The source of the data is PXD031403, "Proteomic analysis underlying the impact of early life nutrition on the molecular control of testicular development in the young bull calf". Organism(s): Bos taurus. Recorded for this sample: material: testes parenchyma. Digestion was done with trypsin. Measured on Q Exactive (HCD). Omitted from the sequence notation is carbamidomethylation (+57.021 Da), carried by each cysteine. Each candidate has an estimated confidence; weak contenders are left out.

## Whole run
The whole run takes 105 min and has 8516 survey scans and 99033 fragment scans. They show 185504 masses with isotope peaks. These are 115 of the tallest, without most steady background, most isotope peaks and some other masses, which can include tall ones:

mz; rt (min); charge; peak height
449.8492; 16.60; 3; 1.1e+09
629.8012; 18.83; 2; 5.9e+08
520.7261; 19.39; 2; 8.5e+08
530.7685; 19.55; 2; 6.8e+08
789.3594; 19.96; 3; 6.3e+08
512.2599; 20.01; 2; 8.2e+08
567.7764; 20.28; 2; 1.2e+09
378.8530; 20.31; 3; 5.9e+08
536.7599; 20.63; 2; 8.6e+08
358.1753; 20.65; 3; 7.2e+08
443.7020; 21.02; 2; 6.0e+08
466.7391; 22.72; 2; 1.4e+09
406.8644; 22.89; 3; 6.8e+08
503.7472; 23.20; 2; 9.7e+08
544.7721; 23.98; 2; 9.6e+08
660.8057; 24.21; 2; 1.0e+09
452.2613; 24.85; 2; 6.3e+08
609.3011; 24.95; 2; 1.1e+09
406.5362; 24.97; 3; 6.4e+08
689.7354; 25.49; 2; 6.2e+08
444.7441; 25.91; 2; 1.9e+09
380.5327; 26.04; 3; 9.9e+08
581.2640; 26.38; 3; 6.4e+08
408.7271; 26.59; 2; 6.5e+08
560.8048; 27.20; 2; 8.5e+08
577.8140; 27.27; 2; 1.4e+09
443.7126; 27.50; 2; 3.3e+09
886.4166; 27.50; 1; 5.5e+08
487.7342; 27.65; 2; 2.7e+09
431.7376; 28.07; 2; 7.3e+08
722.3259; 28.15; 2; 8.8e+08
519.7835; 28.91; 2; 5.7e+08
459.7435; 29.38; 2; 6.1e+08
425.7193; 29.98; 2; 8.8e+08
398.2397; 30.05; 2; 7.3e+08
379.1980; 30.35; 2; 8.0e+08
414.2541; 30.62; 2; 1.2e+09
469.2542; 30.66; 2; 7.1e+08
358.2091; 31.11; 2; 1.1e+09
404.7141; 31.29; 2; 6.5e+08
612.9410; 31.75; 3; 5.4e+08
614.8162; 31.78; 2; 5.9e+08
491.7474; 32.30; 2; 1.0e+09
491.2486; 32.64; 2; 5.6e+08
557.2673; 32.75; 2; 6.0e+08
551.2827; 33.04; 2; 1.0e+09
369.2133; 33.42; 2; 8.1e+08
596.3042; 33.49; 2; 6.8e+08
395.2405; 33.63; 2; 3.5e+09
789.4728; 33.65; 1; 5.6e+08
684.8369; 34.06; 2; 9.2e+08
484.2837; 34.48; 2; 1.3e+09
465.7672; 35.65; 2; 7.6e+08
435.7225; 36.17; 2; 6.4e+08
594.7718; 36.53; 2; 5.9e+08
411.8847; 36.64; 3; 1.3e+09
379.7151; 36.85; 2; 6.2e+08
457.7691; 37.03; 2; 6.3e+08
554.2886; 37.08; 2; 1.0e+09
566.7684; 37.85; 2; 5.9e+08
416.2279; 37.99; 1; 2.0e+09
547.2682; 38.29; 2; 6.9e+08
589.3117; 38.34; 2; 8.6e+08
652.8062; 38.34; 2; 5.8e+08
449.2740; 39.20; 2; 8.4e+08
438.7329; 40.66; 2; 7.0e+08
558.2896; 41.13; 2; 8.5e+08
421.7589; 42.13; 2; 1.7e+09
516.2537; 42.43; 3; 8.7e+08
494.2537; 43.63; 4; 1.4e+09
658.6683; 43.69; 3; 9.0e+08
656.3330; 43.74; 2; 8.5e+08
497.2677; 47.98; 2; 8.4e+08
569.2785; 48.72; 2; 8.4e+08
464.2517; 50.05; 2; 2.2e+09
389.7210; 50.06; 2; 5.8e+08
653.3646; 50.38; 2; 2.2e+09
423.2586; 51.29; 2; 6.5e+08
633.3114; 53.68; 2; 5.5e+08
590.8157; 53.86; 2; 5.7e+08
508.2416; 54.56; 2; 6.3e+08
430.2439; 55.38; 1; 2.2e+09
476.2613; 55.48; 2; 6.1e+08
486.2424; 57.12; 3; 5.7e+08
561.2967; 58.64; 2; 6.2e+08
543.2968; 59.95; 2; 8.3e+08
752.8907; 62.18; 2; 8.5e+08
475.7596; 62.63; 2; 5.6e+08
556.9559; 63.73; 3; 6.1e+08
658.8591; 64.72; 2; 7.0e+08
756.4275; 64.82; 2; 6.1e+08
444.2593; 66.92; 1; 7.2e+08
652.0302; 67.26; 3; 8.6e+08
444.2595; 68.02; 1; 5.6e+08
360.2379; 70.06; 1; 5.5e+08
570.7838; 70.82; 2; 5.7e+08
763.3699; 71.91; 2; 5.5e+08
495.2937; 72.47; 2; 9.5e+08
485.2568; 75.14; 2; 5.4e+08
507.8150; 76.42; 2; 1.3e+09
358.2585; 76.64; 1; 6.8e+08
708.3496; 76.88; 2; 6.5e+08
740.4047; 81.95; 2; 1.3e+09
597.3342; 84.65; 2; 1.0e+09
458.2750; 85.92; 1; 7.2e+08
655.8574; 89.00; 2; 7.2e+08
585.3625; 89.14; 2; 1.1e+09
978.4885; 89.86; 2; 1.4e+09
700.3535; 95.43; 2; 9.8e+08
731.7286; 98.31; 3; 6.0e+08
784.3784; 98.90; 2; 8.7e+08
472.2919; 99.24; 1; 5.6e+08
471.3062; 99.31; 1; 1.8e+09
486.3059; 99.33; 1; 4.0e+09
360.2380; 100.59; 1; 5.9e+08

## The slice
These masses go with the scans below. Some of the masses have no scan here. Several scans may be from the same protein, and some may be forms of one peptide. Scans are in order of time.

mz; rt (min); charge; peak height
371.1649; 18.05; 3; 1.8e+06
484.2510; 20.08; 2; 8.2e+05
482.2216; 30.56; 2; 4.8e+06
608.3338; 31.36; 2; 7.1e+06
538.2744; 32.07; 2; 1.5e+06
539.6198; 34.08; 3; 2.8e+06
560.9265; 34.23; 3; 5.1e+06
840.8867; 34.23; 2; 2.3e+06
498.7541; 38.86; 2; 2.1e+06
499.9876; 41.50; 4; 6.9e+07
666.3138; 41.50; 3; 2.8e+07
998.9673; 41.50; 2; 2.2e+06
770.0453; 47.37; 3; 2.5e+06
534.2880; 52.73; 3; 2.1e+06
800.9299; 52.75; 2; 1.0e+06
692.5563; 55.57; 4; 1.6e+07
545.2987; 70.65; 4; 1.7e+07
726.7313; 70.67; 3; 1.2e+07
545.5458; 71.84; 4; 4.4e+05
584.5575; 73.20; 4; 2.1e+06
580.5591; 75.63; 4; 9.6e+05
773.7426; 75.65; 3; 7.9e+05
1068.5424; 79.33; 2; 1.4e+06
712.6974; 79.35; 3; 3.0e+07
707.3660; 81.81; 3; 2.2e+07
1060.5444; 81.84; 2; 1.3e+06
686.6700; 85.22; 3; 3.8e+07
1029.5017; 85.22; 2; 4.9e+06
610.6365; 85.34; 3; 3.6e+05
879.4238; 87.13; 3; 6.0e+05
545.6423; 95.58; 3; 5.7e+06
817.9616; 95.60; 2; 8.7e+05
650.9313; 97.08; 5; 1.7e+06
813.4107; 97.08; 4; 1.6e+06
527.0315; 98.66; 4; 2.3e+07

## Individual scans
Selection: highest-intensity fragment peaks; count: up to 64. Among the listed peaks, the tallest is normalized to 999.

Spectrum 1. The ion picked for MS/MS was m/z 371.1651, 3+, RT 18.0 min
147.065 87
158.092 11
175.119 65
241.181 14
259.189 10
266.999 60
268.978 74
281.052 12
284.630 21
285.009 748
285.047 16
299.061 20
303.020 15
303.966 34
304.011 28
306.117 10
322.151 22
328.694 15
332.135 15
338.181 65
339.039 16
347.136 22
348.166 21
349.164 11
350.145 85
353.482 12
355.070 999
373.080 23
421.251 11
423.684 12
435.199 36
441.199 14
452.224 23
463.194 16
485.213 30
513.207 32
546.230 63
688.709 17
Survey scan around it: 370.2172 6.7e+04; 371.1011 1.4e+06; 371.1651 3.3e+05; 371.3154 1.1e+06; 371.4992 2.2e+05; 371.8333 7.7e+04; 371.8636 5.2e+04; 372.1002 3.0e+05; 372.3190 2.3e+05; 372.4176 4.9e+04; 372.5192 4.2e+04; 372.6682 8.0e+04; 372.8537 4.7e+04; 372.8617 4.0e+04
Fragment matches:
158.092: y1-NH3
175.119: y1
338.181: y2
350.145: b3-H2O
435.199: y3-NH3
441.199: y6²⁺
452.224: y3
513.207: b4-H2O
Ranking:
  ETHYENYR (fairly confident)

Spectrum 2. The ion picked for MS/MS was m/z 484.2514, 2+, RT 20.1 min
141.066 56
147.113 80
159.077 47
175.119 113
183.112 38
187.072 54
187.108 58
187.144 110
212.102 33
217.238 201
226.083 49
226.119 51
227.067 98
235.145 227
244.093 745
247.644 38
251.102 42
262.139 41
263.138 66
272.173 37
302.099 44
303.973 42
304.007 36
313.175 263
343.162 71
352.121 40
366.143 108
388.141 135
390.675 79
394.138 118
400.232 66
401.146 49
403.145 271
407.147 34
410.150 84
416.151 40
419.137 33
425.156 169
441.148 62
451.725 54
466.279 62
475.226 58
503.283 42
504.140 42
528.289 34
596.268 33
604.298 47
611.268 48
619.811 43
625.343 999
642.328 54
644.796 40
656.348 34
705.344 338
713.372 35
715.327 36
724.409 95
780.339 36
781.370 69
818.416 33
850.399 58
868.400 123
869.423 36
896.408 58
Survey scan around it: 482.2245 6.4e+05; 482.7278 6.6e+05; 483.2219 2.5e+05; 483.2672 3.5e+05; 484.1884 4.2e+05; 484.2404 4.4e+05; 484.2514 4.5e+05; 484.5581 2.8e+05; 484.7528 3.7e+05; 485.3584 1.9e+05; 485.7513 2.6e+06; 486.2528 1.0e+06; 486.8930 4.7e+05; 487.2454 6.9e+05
Fragment matches:
175.119: y1
226.083: b2-H2O
226.119: int. GAP
227.067: b2-NH3
244.093: b2
272.173: y2
313.175: y6²⁺
343.162: b3
400.232: y4
528.289: y5
625.343: y6
724.409: y7
Ranking:
  DQVPQGAPR (confident)

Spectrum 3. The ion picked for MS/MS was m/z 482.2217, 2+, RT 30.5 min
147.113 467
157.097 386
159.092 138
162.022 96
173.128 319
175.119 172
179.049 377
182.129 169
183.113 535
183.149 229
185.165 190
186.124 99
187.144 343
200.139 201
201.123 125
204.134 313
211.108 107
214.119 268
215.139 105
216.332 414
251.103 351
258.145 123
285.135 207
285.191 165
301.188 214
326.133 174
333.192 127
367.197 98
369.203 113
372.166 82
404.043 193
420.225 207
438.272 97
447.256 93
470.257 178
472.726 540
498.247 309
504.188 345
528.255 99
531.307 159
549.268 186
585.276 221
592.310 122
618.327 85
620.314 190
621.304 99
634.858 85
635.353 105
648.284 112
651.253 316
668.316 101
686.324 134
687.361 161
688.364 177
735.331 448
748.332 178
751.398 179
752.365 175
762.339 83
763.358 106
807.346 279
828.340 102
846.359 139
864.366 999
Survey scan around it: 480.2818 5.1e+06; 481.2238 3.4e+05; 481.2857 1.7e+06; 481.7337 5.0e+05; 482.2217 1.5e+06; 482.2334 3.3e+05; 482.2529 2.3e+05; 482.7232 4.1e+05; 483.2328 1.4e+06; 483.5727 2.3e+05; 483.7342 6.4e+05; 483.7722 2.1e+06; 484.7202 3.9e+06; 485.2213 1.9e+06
Fragment matches:
157.097: b2
179.049: y1
186.124: a3
214.119: b3
326.133: y5²⁺
372.166: int. FHS
504.188: y4
651.253: y5
807.346: y7
846.359: y8-H2O
864.366: y8
Ranking:
  VGGVFHSTC (confident)

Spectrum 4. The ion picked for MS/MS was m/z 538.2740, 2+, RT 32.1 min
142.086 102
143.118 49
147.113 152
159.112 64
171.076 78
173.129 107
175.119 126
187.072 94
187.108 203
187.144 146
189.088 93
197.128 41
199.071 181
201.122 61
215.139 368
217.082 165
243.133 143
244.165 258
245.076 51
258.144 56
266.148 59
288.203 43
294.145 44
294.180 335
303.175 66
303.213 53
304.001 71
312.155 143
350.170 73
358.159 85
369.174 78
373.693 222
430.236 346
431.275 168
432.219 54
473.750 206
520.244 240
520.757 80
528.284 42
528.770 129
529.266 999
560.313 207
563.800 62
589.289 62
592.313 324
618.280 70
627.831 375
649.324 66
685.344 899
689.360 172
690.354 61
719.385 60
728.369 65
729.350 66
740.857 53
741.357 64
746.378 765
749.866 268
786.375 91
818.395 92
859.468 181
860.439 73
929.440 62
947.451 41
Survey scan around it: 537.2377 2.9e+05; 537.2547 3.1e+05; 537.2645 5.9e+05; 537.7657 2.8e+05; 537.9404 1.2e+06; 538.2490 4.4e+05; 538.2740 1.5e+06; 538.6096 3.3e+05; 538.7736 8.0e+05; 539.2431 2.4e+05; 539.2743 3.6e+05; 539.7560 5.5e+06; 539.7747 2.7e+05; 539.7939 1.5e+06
Fragment matches:
147.113: y1
173.129: int. SL-CO
187.072: int. GE
189.088: a2
199.071: b2-H2O
201.122: int. SL
217.082: b2
258.144: int. SLG
303.213: y2
312.155: b3-H2O
369.174: b4-H2O
373.693: y6²⁺
430.236: y7²⁺
431.275: y3
473.750: y8²⁺
529.266: parent-H2O²⁺
560.313: y4
689.360: y5
728.369: y6-H2O
729.350: y6-NH3
746.378: y6
859.468: y7
929.440: b8
Ranking:
  ESLGEEQRK (confident)

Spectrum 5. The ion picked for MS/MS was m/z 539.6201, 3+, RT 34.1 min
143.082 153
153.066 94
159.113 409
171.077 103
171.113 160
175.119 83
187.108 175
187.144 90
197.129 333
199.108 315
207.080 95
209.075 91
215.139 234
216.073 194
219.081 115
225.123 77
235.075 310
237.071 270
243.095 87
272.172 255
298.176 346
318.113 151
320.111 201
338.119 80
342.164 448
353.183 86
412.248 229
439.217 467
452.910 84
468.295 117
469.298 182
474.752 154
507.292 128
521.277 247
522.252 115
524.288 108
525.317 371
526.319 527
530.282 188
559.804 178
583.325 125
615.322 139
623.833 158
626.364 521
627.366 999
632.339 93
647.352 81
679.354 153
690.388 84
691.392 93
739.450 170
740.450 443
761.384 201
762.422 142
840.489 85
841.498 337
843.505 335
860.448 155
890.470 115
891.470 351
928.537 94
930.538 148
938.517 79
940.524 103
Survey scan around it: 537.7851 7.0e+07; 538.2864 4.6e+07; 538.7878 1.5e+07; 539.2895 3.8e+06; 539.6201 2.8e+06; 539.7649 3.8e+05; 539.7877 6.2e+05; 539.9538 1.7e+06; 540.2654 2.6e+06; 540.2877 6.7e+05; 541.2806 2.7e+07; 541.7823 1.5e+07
Fragment matches:
215.139: a2
225.123: b2-H2O
353.183: b3-H2O
474.752: y7²⁺
524.288: y8²⁺
559.804: y9²⁺
615.322: y10-NH3²⁺
623.833: y10²⁺
679.354: y11-NH3²⁺
Ranking:
  ELQQAVLQM(+15.99)EQRK (fairly confident)

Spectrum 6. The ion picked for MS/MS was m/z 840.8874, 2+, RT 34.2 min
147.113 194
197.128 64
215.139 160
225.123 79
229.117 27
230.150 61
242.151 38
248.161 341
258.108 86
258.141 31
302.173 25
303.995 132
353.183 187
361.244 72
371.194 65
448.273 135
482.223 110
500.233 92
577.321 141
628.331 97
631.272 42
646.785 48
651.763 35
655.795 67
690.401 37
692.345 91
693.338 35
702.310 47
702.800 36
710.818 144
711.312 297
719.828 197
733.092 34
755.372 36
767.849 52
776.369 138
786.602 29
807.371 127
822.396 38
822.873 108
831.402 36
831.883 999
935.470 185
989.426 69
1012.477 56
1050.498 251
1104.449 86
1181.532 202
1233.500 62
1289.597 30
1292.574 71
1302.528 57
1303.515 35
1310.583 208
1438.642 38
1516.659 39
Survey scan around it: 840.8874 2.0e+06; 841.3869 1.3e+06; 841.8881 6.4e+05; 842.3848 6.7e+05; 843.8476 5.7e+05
Fragment matches:
147.113: y1
215.139: a2
225.123: b2-H2O
230.150: y2-H2O
242.151: int. LQ
248.161: y2
258.108: int. QE
302.173: int. SLT
353.183: b3-H2O
361.244: y3
371.194: b3
448.273: y4
482.223: b4-H2O
500.233: b4
577.321: y5
631.272: b5
646.785: y11-H2O²⁺
651.763: b11-H2O²⁺
655.795: y11²⁺
692.345: y6
710.818: y12-H2O²⁺
711.312: y12-NH3²⁺
719.828: y12²⁺
767.849: y13-NH3²⁺
776.369: y13²⁺
807.371: y7
831.883: parent-H2O²⁺
935.470: y8
989.426: b8
1050.498: y9
1104.449: b9
1181.532: y10
1233.500: b10
1292.574: y11-H2O
1302.528: b11-H2O
1303.515: b11-NH3
1310.583: y11
1438.642: y12
1516.659: b13-H2O
Ranking:
  ELQEMDKDDESLTK (confident)

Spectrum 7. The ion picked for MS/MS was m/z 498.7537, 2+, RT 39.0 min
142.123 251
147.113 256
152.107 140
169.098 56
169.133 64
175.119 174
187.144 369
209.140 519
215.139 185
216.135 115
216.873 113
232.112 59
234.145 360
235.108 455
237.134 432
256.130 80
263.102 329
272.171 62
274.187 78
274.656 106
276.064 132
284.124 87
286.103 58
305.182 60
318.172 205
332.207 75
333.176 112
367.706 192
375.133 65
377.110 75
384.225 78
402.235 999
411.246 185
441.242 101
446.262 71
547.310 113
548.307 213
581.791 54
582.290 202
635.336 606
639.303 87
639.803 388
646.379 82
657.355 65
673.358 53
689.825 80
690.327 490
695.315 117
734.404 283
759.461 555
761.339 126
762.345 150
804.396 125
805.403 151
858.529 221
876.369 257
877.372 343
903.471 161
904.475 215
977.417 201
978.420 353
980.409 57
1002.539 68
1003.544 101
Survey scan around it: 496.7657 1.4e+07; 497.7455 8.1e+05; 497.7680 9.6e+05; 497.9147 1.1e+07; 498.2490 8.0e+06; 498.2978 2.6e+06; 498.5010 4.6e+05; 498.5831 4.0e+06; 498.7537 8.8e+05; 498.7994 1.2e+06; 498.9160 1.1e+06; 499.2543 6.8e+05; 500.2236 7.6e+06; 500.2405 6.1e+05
Fragment matches:
175.119: y1
235.108: a2
263.102: b2
274.187: y2
274.656: y4²⁺
318.172: y5²⁺
367.706: y6²⁺
411.246: y3
441.242: y7²⁺
548.307: y4
635.336: y5
734.404: y6
Ranking:
  DFVSHHVR (confident)

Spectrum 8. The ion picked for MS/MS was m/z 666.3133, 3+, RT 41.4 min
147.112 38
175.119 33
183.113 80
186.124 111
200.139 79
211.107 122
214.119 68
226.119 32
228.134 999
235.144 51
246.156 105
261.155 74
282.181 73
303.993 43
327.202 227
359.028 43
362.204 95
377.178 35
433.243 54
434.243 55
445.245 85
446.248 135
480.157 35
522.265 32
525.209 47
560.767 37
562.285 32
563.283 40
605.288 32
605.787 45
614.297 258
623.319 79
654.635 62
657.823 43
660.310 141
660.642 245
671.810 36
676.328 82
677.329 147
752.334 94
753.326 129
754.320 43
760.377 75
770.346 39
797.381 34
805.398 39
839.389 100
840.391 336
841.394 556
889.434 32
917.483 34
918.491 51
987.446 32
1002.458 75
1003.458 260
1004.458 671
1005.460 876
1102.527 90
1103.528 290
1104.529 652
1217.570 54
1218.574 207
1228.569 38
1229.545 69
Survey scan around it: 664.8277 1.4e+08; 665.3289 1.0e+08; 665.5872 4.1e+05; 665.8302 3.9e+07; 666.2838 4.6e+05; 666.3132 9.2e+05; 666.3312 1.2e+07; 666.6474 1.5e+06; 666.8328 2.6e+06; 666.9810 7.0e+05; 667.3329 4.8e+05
Fragment matches:
175.119: y1
246.156: y2
377.178: a3
522.265: y4
525.209: b4-NH3
605.288: y10-H2O²⁺
605.787: y10-NH3²⁺
614.297: y10²⁺
623.319: y5
660.310: parent-H2O³⁺
660.642: parent-NH3³⁺
671.810: y11²⁺
752.334: b6-H2O
753.326: b6-NH3
760.377: y6
770.346: b6
Ranking:
  QFEHLDPQNQHTFEAR (confident)
Probable co-eluting peptide: INVYYNEATGGK, 2+, precursor 664.83. Ions: y1 147.112, b2 228.134, y3 261.155, b3 327.202, y4 362.204, y5 433.243, y6 562.285, y7 676.328, y8 839.389, y9 1002.458

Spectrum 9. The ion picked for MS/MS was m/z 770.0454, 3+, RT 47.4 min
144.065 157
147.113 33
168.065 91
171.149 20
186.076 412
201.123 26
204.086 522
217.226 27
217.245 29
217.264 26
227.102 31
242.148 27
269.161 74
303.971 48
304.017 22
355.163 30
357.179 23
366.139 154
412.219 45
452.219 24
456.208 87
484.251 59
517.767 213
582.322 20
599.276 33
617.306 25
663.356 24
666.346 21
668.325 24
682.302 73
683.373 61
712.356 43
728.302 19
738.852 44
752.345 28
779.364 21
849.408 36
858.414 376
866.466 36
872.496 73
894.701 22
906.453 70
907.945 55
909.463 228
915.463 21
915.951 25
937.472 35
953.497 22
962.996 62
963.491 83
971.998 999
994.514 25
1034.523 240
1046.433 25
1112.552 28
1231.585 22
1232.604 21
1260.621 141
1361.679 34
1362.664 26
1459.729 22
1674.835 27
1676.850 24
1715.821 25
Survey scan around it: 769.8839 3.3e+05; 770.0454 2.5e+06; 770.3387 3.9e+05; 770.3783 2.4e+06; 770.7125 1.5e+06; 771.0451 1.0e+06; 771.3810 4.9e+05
Fragment matches:
144.065: ox HexNAc fragment
168.065: ox HexNAc-2H2O
186.076: ox HexNAc-H2O
204.086: ox HexNAc
227.102: int. PE
242.148: int. QL
269.161: y2
355.163: int. PEQ
357.179: int. QLD
366.139: ox HexHexNAc
456.208: int. PEQT
484.251: y4
517.767: y9²⁺
582.322: b5
599.276: y5
666.346: b6-NH3
682.302: int. PEQTPE
683.373: b6
712.356: y6
849.408: y15-H2O²⁺
858.414: y15²⁺
906.453: b16²⁺
907.945: y16²⁺
909.463: b8
937.472: y8
971.998: Y0²⁺
1034.523: y9
1260.621: y11
1361.679: y12
1459.729: b13
1674.835: b15
1715.821: y15
Ranking:
  KVPEQTPEPPQLDSQHL, carrying O-linked sugar of composition HexNAc1Hex1 (+365.132 Da) at an undetermined site (fairly confident)

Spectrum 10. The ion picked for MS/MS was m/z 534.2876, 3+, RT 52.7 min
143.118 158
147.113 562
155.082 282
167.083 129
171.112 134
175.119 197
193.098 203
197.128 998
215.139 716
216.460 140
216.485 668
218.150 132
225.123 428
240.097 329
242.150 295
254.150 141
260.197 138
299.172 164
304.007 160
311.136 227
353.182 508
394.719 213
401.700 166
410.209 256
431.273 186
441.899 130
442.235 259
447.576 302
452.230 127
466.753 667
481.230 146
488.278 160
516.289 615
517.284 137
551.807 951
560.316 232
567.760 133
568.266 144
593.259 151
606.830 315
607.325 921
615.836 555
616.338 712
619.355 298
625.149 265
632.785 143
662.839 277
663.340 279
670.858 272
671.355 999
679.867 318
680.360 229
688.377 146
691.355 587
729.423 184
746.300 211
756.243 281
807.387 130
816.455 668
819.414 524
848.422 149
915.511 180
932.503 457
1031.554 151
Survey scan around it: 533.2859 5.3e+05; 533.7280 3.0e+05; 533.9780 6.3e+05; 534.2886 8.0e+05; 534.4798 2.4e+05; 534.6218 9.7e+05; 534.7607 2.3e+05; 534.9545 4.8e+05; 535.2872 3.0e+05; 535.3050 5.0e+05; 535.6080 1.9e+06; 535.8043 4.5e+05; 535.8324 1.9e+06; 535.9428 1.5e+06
Compared with scan 5, the neutral mass is about 16.00 Da lighter. Moved by the same mass, divided by the ion's charge: scan 5's y7²⁺ to 466.753, y8²⁺ to 516.289, y9²⁺ to 551.807, y10²⁺ to 615.836.
Fragment matches:
143.118: int. AV-CO
147.113: y1
171.112: int. AV
215.139: a2
225.123: b2-H2O
242.150: int. LQ
299.172: int. QAV
353.182: b3-H2O
401.700: y6-NH3²⁺
410.209: y6²⁺
431.273: y3
466.753: y7²⁺
516.289: y8²⁺
551.807: y9²⁺
560.316: y4
606.830: y10-H2O²⁺
607.325: y10-NH3²⁺
615.836: y10²⁺
616.338: y10²⁺ 13C
670.858: y11-H2O²⁺
671.355: y11-NH3²⁺
679.867: y11²⁺
691.355: y5
819.414: y6
932.503: y7
Ranking:
  ELQQAVLQMEQRK (confident)

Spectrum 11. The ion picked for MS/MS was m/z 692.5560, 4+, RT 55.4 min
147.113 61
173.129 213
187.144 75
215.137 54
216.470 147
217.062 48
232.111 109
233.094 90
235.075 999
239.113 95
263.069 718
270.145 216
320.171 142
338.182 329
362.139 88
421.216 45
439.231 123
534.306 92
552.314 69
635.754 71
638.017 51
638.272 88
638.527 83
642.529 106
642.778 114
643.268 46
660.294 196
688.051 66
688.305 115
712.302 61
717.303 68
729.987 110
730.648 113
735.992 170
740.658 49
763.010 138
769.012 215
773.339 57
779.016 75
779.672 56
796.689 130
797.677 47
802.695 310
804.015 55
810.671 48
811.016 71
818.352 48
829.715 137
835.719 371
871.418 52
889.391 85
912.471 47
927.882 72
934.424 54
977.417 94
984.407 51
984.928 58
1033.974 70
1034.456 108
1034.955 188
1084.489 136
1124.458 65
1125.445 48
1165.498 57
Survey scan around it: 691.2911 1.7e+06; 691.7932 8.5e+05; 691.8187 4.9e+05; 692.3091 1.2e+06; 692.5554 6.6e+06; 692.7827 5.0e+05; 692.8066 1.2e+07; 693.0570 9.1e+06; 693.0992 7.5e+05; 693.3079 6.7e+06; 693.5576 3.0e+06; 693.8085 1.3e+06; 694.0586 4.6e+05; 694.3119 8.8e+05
Fragment matches: no ion series assigned
Ranking: no reliable match

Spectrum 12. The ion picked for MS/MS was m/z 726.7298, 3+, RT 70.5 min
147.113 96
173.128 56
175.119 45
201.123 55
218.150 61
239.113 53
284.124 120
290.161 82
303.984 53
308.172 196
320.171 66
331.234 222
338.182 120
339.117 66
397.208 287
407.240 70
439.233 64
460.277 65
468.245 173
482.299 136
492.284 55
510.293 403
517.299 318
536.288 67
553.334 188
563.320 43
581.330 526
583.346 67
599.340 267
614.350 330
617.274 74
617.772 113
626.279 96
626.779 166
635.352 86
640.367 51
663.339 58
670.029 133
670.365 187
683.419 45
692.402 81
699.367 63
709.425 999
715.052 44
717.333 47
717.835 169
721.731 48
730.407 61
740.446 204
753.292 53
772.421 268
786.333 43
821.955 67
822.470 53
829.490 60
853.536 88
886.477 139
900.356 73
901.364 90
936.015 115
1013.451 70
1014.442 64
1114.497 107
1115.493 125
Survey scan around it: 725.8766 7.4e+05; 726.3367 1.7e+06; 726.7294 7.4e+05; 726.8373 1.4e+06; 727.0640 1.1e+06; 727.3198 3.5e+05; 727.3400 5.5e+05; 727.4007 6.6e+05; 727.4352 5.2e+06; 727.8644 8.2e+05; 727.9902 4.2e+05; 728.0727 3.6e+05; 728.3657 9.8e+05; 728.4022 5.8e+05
Fragment matches:
175.119: y1
290.161: b3-H2O
308.172: b3
407.240: b4
536.288: b5
635.352: b6
663.339: b13²⁺
670.029: y19³⁺
670.365: y19³⁺ 13C
683.419: y6
740.446: y7
772.421: y15²⁺
821.955: y16²⁺
886.477: y17²⁺
936.015: y18²⁺
Ranking:
  GIHVEVPAAEANHLGPLQVAR (fairly confident)

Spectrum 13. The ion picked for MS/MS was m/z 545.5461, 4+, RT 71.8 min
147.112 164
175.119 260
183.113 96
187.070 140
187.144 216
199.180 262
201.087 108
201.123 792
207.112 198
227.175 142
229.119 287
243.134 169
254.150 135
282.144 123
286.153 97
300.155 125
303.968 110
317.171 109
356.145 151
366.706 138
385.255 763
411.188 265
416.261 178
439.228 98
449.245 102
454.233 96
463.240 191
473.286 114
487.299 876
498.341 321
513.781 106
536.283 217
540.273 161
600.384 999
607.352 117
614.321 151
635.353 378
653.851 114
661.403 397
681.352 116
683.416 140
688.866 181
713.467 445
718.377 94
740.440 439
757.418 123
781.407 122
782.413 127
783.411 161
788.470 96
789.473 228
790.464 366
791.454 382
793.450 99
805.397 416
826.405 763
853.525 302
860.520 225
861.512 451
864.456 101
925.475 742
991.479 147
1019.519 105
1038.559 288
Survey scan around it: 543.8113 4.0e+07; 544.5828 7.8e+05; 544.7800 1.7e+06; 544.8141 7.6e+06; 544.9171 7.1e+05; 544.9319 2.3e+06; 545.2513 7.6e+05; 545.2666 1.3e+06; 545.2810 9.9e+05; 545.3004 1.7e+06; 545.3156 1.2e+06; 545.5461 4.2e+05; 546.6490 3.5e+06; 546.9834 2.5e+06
Compared with scan 12, this peptide measures about 0.99 Da heavier. The peaks in common include scan 12's b5, b6, y1, y6 and y7.
Fragment matches:
175.119: y1
366.706: b7²⁺
473.286: y4
536.283: b5
607.352: a6
635.353: b6
683.416: y6
688.866: y13²⁺
740.440: y7
853.525: y8
Ranking:
  GIHVEVPAAEAN(+0.98)HLGPLQVAR (leaning)

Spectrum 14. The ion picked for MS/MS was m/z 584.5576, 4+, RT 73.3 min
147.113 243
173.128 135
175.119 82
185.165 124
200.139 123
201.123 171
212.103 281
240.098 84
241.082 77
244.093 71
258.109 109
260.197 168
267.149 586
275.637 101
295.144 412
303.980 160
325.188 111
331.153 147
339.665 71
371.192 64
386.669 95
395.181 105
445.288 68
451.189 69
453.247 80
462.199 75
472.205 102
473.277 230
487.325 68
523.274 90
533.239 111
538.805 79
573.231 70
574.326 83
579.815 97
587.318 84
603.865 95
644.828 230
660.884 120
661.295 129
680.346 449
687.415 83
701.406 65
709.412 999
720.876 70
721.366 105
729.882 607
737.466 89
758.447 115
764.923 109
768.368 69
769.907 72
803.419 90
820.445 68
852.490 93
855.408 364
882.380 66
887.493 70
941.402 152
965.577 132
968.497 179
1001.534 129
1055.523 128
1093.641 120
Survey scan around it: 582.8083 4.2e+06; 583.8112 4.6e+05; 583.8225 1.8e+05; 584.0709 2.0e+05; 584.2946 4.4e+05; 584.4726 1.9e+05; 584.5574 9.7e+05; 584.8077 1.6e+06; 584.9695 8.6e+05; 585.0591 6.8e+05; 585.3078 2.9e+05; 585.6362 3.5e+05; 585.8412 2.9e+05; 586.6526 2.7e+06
Fragment matches:
147.113: y1
200.139: b2
260.197: y2
325.188: int. PNI
331.153: b6²⁺
386.669: b7-NH3²⁺
395.181: b7²⁺
451.189: b8-NH3²⁺
453.247: int. PNIQ
462.199: b4
473.277: y12³⁺
487.325: y4
533.239: b5
538.805: y9-NH3²⁺
603.865: y10²⁺
660.884: y11²⁺
661.295: b6
709.412: y12²⁺
737.466: y6
764.923: y13-H2O²⁺
852.490: y7
965.577: y8
1093.641: y9
Ranking:
  AKM(+15.99)DAQQEPNIQLDHLNLLK (confident)

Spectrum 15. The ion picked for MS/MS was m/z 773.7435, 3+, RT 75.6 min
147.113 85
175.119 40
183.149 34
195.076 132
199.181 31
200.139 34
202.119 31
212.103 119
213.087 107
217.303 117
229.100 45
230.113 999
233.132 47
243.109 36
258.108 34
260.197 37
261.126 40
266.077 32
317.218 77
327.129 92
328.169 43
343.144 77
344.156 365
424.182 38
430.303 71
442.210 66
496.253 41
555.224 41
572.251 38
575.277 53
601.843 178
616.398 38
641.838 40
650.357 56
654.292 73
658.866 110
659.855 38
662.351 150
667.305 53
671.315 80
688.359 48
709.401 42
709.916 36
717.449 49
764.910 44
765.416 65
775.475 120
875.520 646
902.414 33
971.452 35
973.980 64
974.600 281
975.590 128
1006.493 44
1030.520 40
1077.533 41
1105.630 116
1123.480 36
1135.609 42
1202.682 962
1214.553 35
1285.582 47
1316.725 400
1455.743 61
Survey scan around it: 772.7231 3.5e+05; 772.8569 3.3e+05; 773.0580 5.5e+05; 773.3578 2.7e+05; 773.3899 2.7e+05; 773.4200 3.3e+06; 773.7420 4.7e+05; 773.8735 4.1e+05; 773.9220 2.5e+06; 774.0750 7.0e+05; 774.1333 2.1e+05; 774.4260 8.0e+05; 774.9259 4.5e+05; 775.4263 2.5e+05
Relative to scan 14, the neutral mass is about 15.99 Da lighter. Recurring here: that scan's b2, y1, y2 and y12²⁺.
Fragment matches:
147.113: y1
200.139: b2
260.197: y2
709.401: y12²⁺
765.416: y13-NH3²⁺
902.414: b8
973.980: b17²⁺
1030.520: b18²⁺
Ranking:
  AKMDAQQEPNIQLDHLNLLK (fairly confident)
Probable co-eluting peptide: TQNPMVTGTSVLGLK, 2+, precursor 773.42. Ions: b2 230.113, y3 317.218, b3 344.156, y4 430.303, b5 572.251, y6 616.398, b6 671.315, y7 717.449, y9 875.520, y11 1105.630, y12 1202.682, y13 1316.725

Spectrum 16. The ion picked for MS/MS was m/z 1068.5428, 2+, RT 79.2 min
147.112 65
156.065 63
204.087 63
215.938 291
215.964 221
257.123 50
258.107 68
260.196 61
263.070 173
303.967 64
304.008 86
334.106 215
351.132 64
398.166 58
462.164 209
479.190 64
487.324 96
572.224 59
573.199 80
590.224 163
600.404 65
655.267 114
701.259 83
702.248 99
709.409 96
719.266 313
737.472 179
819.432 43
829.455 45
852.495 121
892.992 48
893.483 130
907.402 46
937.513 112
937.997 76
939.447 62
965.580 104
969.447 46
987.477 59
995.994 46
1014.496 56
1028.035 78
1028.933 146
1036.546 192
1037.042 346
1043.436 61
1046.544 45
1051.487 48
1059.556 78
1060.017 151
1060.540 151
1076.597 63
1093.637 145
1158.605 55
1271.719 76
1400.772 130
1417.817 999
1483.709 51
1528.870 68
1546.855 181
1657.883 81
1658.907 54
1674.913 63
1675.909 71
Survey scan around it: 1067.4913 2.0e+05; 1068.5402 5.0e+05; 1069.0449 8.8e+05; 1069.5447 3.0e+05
Compared with scan 14, the neutral mass is about 199.13 Da lighter. The peaks in common include that scan's y1, y2, y4, y6, y7, y8, y9 and y12²⁺. Moved by the same mass: that scan's b4 to 263.070 (b2 here), b5 to 334.106 (b3 here), b6 to 462.164 (b4 here).
Fragment matches:
147.112: y1
257.123: int. QQ
258.107: int. QE
260.196: y2
263.070: b2
334.106: b3
398.166: b4-CH4SO
462.164: b4
487.324: y4
573.199: b5-NH3
590.224: b5
600.404: y5
655.267: b6-CH4SO
701.259: b6-H2O
702.248: b6-NH3
709.409: y12²⁺
719.266: b6
737.472: y6
829.455: y14-NH3²⁺
852.495: y7
892.992: y15-H2O²⁺
893.483: y15-NH3²⁺
937.513: y16²⁺
965.580: y8
1036.546: parent-CH4SO²⁺
1037.042: parent-CH4SO²⁺ 13C
1043.436: b9
1060.017: parent-NH3²⁺
1076.597: y9-NH3
1093.637: y9
1400.772: y12-NH3
1417.817: y12
1546.855: y13
1657.883: y14-NH3
1674.913: y14
1675.909: y14 13C
Ranking:
  M(+15.99)DAQQEPNIQLDHLNLLK (confident)

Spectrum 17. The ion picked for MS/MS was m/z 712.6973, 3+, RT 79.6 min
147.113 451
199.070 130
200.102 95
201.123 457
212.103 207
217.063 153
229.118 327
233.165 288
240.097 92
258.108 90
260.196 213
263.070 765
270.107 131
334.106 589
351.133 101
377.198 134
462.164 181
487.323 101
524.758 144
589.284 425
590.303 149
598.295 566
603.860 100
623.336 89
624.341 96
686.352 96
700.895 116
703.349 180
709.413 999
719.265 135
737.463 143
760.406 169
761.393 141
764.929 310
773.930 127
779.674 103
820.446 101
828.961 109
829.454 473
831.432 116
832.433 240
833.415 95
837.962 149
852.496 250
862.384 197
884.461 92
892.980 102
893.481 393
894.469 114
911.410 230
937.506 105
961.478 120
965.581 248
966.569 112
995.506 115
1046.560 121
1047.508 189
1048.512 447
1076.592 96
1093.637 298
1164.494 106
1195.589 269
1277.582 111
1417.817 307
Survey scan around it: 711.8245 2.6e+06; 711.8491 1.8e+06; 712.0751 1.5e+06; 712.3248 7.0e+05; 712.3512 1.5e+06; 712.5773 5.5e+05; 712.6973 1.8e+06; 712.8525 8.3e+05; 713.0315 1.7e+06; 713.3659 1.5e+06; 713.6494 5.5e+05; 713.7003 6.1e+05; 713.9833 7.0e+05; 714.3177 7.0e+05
Same neutral mass as scan 16, in a different charge state and at about the same time. The peaks in common include that scan's y4, y6, y7, y8, y9, y12, y12²⁺ and y16²⁺.
Fragment matches:
147.113: y1
199.070: b2-CH4SO
200.102: int. AQ
201.123: int. LD-CO
212.103: int. PN
229.118: int. LD
240.097: int. QE-H2O
258.108: int. QE
260.196: y2
263.070: b2
270.107: b3-CH4SO
334.106: b3
462.164: b4
487.323: y4
603.860: y10²⁺
700.895: y12-NH3²⁺
709.413: y12²⁺
719.265: b6
737.463: y6
764.929: y13-H2O²⁺
773.930: y13²⁺
828.961: y14-H2O²⁺
829.454: y14-NH3²⁺
837.962: y14²⁺
852.496: y7
892.980: y15-H2O²⁺
893.481: y15-NH3²⁺
937.506: y16²⁺
965.581: y8
1093.637: y9
1417.817: y12
Ranking:
  M(+15.99)DAQQEPNIQLDHLNLLK (confident)

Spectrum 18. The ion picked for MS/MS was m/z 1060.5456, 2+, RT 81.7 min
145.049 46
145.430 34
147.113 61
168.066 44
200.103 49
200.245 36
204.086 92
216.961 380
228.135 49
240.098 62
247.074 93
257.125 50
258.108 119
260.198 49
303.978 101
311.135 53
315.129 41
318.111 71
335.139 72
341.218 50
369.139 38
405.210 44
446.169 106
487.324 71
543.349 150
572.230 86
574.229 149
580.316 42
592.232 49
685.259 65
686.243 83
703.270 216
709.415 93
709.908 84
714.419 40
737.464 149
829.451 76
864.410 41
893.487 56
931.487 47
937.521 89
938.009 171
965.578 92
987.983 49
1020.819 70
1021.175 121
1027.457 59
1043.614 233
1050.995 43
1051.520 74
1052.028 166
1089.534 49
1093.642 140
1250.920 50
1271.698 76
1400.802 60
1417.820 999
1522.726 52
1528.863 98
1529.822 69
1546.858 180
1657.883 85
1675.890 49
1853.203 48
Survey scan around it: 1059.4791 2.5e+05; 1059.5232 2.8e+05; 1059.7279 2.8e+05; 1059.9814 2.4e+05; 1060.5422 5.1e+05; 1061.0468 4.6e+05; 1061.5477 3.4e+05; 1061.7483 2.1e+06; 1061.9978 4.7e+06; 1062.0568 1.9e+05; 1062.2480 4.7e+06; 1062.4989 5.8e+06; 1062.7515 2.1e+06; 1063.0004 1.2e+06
Relative to scan 17, the neutral mass is about 15.99 Da lighter. Shared peaks include scan 17's y2, y4, y6, y8, y9, y12, y12²⁺ and y16²⁺. Moved by the same mass: that scan's b2 to 247.074, b3 to 318.111, b4 to 446.169, b6 to 703.270.
Fragment matches:
147.113: y1
200.103: int. AQ
228.135: int. NI
240.098: int. QE-H2O
247.074: b2
257.125: int. QQ
258.108: int. QE
260.198: y2
315.129: int. DAQ
318.111: b3
341.218: int. LNL
446.169: b4
487.324: y4
574.229: b5
685.259: b6-H2O
686.243: b6-NH3
703.270: b6
709.415: y12²⁺
737.464: y6
829.451: y14-NH3²⁺
893.487: y15-NH3²⁺
937.521: y16²⁺
965.578: y8
1027.457: b9
1051.520: parent-H2O²⁺
1052.028: parent-NH3²⁺
1093.642: y9
1400.802: y12-NH3
1417.820: y12
1528.863: y13-H2O
1529.822: y13-NH3
1546.858: y13
1657.883: y14-NH3
Ranking:
  MDAQQEPNIQLDHLNLLK (confident)

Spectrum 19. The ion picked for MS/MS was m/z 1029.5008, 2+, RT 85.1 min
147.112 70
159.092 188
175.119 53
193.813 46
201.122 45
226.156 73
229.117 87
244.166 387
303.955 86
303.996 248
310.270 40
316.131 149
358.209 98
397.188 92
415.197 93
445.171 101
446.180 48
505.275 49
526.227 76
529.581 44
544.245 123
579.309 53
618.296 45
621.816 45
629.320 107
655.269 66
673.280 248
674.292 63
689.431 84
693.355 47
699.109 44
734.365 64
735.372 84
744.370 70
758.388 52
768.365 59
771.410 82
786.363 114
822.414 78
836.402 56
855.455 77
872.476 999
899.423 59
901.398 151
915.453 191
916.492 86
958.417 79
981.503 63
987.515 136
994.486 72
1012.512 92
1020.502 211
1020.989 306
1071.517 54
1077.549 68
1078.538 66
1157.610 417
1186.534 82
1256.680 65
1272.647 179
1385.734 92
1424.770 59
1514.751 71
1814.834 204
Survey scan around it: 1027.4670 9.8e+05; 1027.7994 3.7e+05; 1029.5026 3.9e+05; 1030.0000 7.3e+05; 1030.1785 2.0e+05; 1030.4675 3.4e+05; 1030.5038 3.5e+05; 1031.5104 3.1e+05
Fragment matches:
147.112: y1
159.092: imm. W
201.122: a2
226.156: y2-H2O
229.117: b2
244.166: y2
316.131: int. WE
358.209: y3
397.188: b3-H2O
415.197: b3
445.171: int. WEE
505.275: y4
526.227: b4-H2O
544.245: b4
579.309: y10²⁺
629.320: int. PNRFN
655.269: b5-H2O
673.280: b5
693.355: y12²⁺
758.388: y6-NH3
768.365: b6-H2O
786.363: b6
822.414: y14²⁺
855.455: y7-NH3
872.476: y7
899.423: b15-NH3²⁺
901.398: b7
915.453: y15²⁺
958.417: b8
987.515: y8
1020.502: parent-H2O²⁺
1020.989: parent-NH3²⁺
1071.517: b9
1157.610: y10
1186.534: b10
1272.647: y11
1385.734: y12
1514.751: y13
1814.834: b15
Ranking:
  EVWEELDGLDPNRFNPK (confident)

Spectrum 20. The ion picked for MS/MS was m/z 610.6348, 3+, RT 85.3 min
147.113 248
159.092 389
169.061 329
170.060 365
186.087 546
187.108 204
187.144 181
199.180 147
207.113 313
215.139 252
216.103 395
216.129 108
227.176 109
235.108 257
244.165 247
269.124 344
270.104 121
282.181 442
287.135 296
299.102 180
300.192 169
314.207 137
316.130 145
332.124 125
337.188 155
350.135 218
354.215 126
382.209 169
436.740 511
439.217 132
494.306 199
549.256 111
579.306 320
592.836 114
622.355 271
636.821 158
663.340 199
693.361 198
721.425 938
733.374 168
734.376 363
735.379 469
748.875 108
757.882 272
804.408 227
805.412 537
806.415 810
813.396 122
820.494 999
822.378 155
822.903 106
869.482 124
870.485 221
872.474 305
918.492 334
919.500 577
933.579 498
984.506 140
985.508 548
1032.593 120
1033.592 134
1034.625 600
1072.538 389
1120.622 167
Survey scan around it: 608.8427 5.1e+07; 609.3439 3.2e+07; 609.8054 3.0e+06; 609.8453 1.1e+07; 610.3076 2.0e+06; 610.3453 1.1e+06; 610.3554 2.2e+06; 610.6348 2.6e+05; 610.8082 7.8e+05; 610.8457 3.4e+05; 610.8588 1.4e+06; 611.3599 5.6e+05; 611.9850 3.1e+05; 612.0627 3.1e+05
Relative to scan 19, the neutral mass is about 228.10 Da lighter. Recurring here: that scan's y1, y2, y7, y10²⁺ and y12²⁺.
Fragment matches:
147.113: y1
159.092: imm. W
244.165: y2
316.130: b2
436.740: y7²⁺
579.306: y10²⁺
636.821: y11²⁺
693.361: y12²⁺
748.875: y13-H2O²⁺
757.882: y13²⁺
813.396: y14-H2O²⁺
872.474: y7
Ranking:
  WEELDGLDPNRFNPK (confident)

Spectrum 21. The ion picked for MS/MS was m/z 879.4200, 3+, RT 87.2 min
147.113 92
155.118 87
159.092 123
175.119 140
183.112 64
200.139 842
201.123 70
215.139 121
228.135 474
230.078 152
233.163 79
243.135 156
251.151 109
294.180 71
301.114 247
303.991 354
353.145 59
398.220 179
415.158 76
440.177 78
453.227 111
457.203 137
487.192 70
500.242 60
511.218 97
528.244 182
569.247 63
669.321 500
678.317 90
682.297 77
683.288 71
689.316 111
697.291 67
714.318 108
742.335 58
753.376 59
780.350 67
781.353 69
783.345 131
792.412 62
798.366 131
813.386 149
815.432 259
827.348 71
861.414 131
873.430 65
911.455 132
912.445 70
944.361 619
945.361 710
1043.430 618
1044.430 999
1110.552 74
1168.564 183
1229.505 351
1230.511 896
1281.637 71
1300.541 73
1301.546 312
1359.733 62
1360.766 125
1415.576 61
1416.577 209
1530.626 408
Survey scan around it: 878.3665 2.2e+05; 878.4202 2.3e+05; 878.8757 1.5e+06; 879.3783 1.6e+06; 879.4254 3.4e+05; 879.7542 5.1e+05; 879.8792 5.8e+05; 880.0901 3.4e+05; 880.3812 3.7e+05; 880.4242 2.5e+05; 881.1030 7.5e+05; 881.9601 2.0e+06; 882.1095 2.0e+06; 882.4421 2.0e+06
Fragment matches:
147.113: y1
215.139: a2
243.135: b2
294.180: y2
511.218: b6-NH3
528.244: b6
669.321: y5
742.335: b8
780.350: y6-H2O
781.353: y6-NH3
798.366: y6
813.386: b9
873.430: parent-H2O³⁺
911.455: y7
912.445: y15²⁺
1168.564: y9
1281.637: y10
Ranking:
  IEGGNGN(+0.98)VATQQNALEQLEPDYFK (tentative)
  IEGGN(+0.98)GNVATQQNALEQLEPDYFK (doubtful)
The site of the modification is ambiguous.

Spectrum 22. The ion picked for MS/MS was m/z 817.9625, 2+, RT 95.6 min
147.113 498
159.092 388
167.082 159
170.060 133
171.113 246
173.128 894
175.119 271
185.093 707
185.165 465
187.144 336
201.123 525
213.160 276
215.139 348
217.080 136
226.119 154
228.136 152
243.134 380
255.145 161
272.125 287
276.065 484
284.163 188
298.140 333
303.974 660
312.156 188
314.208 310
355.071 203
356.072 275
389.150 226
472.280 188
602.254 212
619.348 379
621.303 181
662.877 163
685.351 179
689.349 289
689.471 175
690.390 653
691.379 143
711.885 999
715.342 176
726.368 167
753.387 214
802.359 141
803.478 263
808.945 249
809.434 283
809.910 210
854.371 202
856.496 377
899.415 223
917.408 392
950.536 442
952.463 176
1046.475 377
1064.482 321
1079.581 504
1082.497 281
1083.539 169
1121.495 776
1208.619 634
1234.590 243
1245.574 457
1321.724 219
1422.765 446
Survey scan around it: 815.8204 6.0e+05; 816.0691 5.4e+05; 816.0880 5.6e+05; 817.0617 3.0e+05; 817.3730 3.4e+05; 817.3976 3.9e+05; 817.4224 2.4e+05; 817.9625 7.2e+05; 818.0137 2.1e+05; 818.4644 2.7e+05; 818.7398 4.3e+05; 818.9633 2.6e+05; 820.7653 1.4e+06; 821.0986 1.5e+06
Fragment matches:
147.113: y1
185.165: a2
213.160: b2
314.208: b3
619.348: y5
690.390: y6
711.885: y12²⁺
803.478: y7
808.945: parent-H2O²⁺
809.434: parent-NH3²⁺
950.536: y8
1079.581: y9
1208.619: y10
1321.724: y11
1422.765: y12
Ranking:
  LVTLEEFLASTQRK (confident)

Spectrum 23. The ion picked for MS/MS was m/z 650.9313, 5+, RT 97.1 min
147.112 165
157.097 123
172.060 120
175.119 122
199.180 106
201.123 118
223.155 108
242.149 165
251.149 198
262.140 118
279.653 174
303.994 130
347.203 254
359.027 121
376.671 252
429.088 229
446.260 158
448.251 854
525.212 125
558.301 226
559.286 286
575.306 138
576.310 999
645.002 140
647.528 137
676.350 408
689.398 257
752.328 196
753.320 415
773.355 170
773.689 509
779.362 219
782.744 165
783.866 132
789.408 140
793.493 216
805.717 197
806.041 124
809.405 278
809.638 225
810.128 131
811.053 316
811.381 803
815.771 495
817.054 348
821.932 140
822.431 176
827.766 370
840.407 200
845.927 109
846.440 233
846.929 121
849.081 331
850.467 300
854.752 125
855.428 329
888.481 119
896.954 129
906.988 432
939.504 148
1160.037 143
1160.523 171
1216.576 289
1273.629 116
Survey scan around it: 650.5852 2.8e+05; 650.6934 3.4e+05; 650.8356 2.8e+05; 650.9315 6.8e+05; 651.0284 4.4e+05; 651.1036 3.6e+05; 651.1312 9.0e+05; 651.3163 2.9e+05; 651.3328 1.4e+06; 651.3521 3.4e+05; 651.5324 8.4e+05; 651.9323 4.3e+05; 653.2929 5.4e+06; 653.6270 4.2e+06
Fragment matches:
175.119: y1
279.653: y5-H2O²⁺
347.203: y3
376.671: b6-H2O²⁺
448.251: y4
525.212: b4-NH3
558.301: y5-H2O
559.286: y5-NH3
576.310: y5
647.528: parent-NH3⁵⁺
689.398: y6
752.328: b6-H2O
753.320: b6-NH3
779.362: b19³⁺
817.054: b20³⁺
827.766: y21³⁺
854.752: b21³⁺
888.481: y15²⁺
1216.576: b20-NH3²⁺
Ranking:
  QFEHLDPQNQHTFEARDLELLIQTATR (fairly confident)

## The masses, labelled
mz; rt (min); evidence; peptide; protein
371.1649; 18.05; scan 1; ETHYENYR; SEPT4
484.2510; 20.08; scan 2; DQVPQGAPR; PREX1
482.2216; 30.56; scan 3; VGGVFHSTC; AAMDC
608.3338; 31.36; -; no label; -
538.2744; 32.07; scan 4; ESLGEEQRK; NUCB1
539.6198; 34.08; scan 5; ELQQAVLQM(+15.99)EQRK; NUCB1
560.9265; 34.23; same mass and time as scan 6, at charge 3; ELQEMDKDDESLTK; ARHGDIB
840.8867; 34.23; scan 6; ELQEMDKDDESLTK; ARHGDIB
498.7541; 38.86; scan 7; DFVSHHVR; NUCB1
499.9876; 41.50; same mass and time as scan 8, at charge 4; QFEHLDPQNQHTFEAR; NUCB1
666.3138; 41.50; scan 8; QFEHLDPQNQHTFEAR; NUCB1
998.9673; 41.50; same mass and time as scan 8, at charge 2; QFEHLDPQNQHTFEAR; NUCB1
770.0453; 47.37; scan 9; KVPEQTPEPPQLDSQHL with O-linked sugar of composition HexNAc1Hex1 (+365.132 Da) (unlocalised); NUCB1
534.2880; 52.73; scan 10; ELQQAVLQMEQRK; NUCB1
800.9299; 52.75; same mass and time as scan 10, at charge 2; ELQQAVLQMEQRK; NUCB1
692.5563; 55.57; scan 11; no label; -
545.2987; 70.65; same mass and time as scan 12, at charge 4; GIHVEVPAAEANHLGPLQVAR; ETFB
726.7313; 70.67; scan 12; GIHVEVPAAEANHLGPLQVAR; ETFB
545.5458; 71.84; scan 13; GIHVEVPAAEAN(+0.98)HLGPLQVAR (uncertain); ETFB, if the peptide is right
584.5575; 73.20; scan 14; AKM(+15.99)DAQQEPNIQLDHLNLLK; NUCB1
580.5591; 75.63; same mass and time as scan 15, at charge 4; AKMDAQQEPNIQLDHLNLLK; NUCB1
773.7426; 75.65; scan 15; AKMDAQQEPNIQLDHLNLLK; NUCB1
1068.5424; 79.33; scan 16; M(+15.99)DAQQEPNIQLDHLNLLK; NUCB1
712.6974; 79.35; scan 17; M(+15.99)DAQQEPNIQLDHLNLLK; NUCB1
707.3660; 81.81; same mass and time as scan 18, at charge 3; MDAQQEPNIQLDHLNLLK; NUCB1
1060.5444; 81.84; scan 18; MDAQQEPNIQLDHLNLLK; NUCB1
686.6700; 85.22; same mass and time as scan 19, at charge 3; EVWEELDGLDPNRFNPK; NUCB1
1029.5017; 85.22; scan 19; EVWEELDGLDPNRFNPK; NUCB1
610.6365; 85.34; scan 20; WEELDGLDPNRFNPK; NUCB1
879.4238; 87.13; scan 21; IEGGNGN(+0.98)VATQQNALEQLEPDYFK (site uncertain); EBAG9
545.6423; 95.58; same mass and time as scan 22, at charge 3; LVTLEEFLASTQRK; NUCB1
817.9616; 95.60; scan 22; LVTLEEFLASTQRK; NUCB1
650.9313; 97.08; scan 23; QFEHLDPQNQHTFEARDLELLIQTATR; NUCB1
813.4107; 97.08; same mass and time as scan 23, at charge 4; QFEHLDPQNQHTFEARDLELLIQTATR; NUCB1
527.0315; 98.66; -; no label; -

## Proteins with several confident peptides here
- Scans 4, 5, 7, 8, 9, 10, 14, 15, 16, 17, 18, 19, 20, 22 and 23: 11 peptides of Nucleobindin-1 (NUCB1, Q0P569). These scans cover residues 87-94, 114-160, 189-197, 227-243, 308-321, 402-414 and 458-474 of its 474 residues.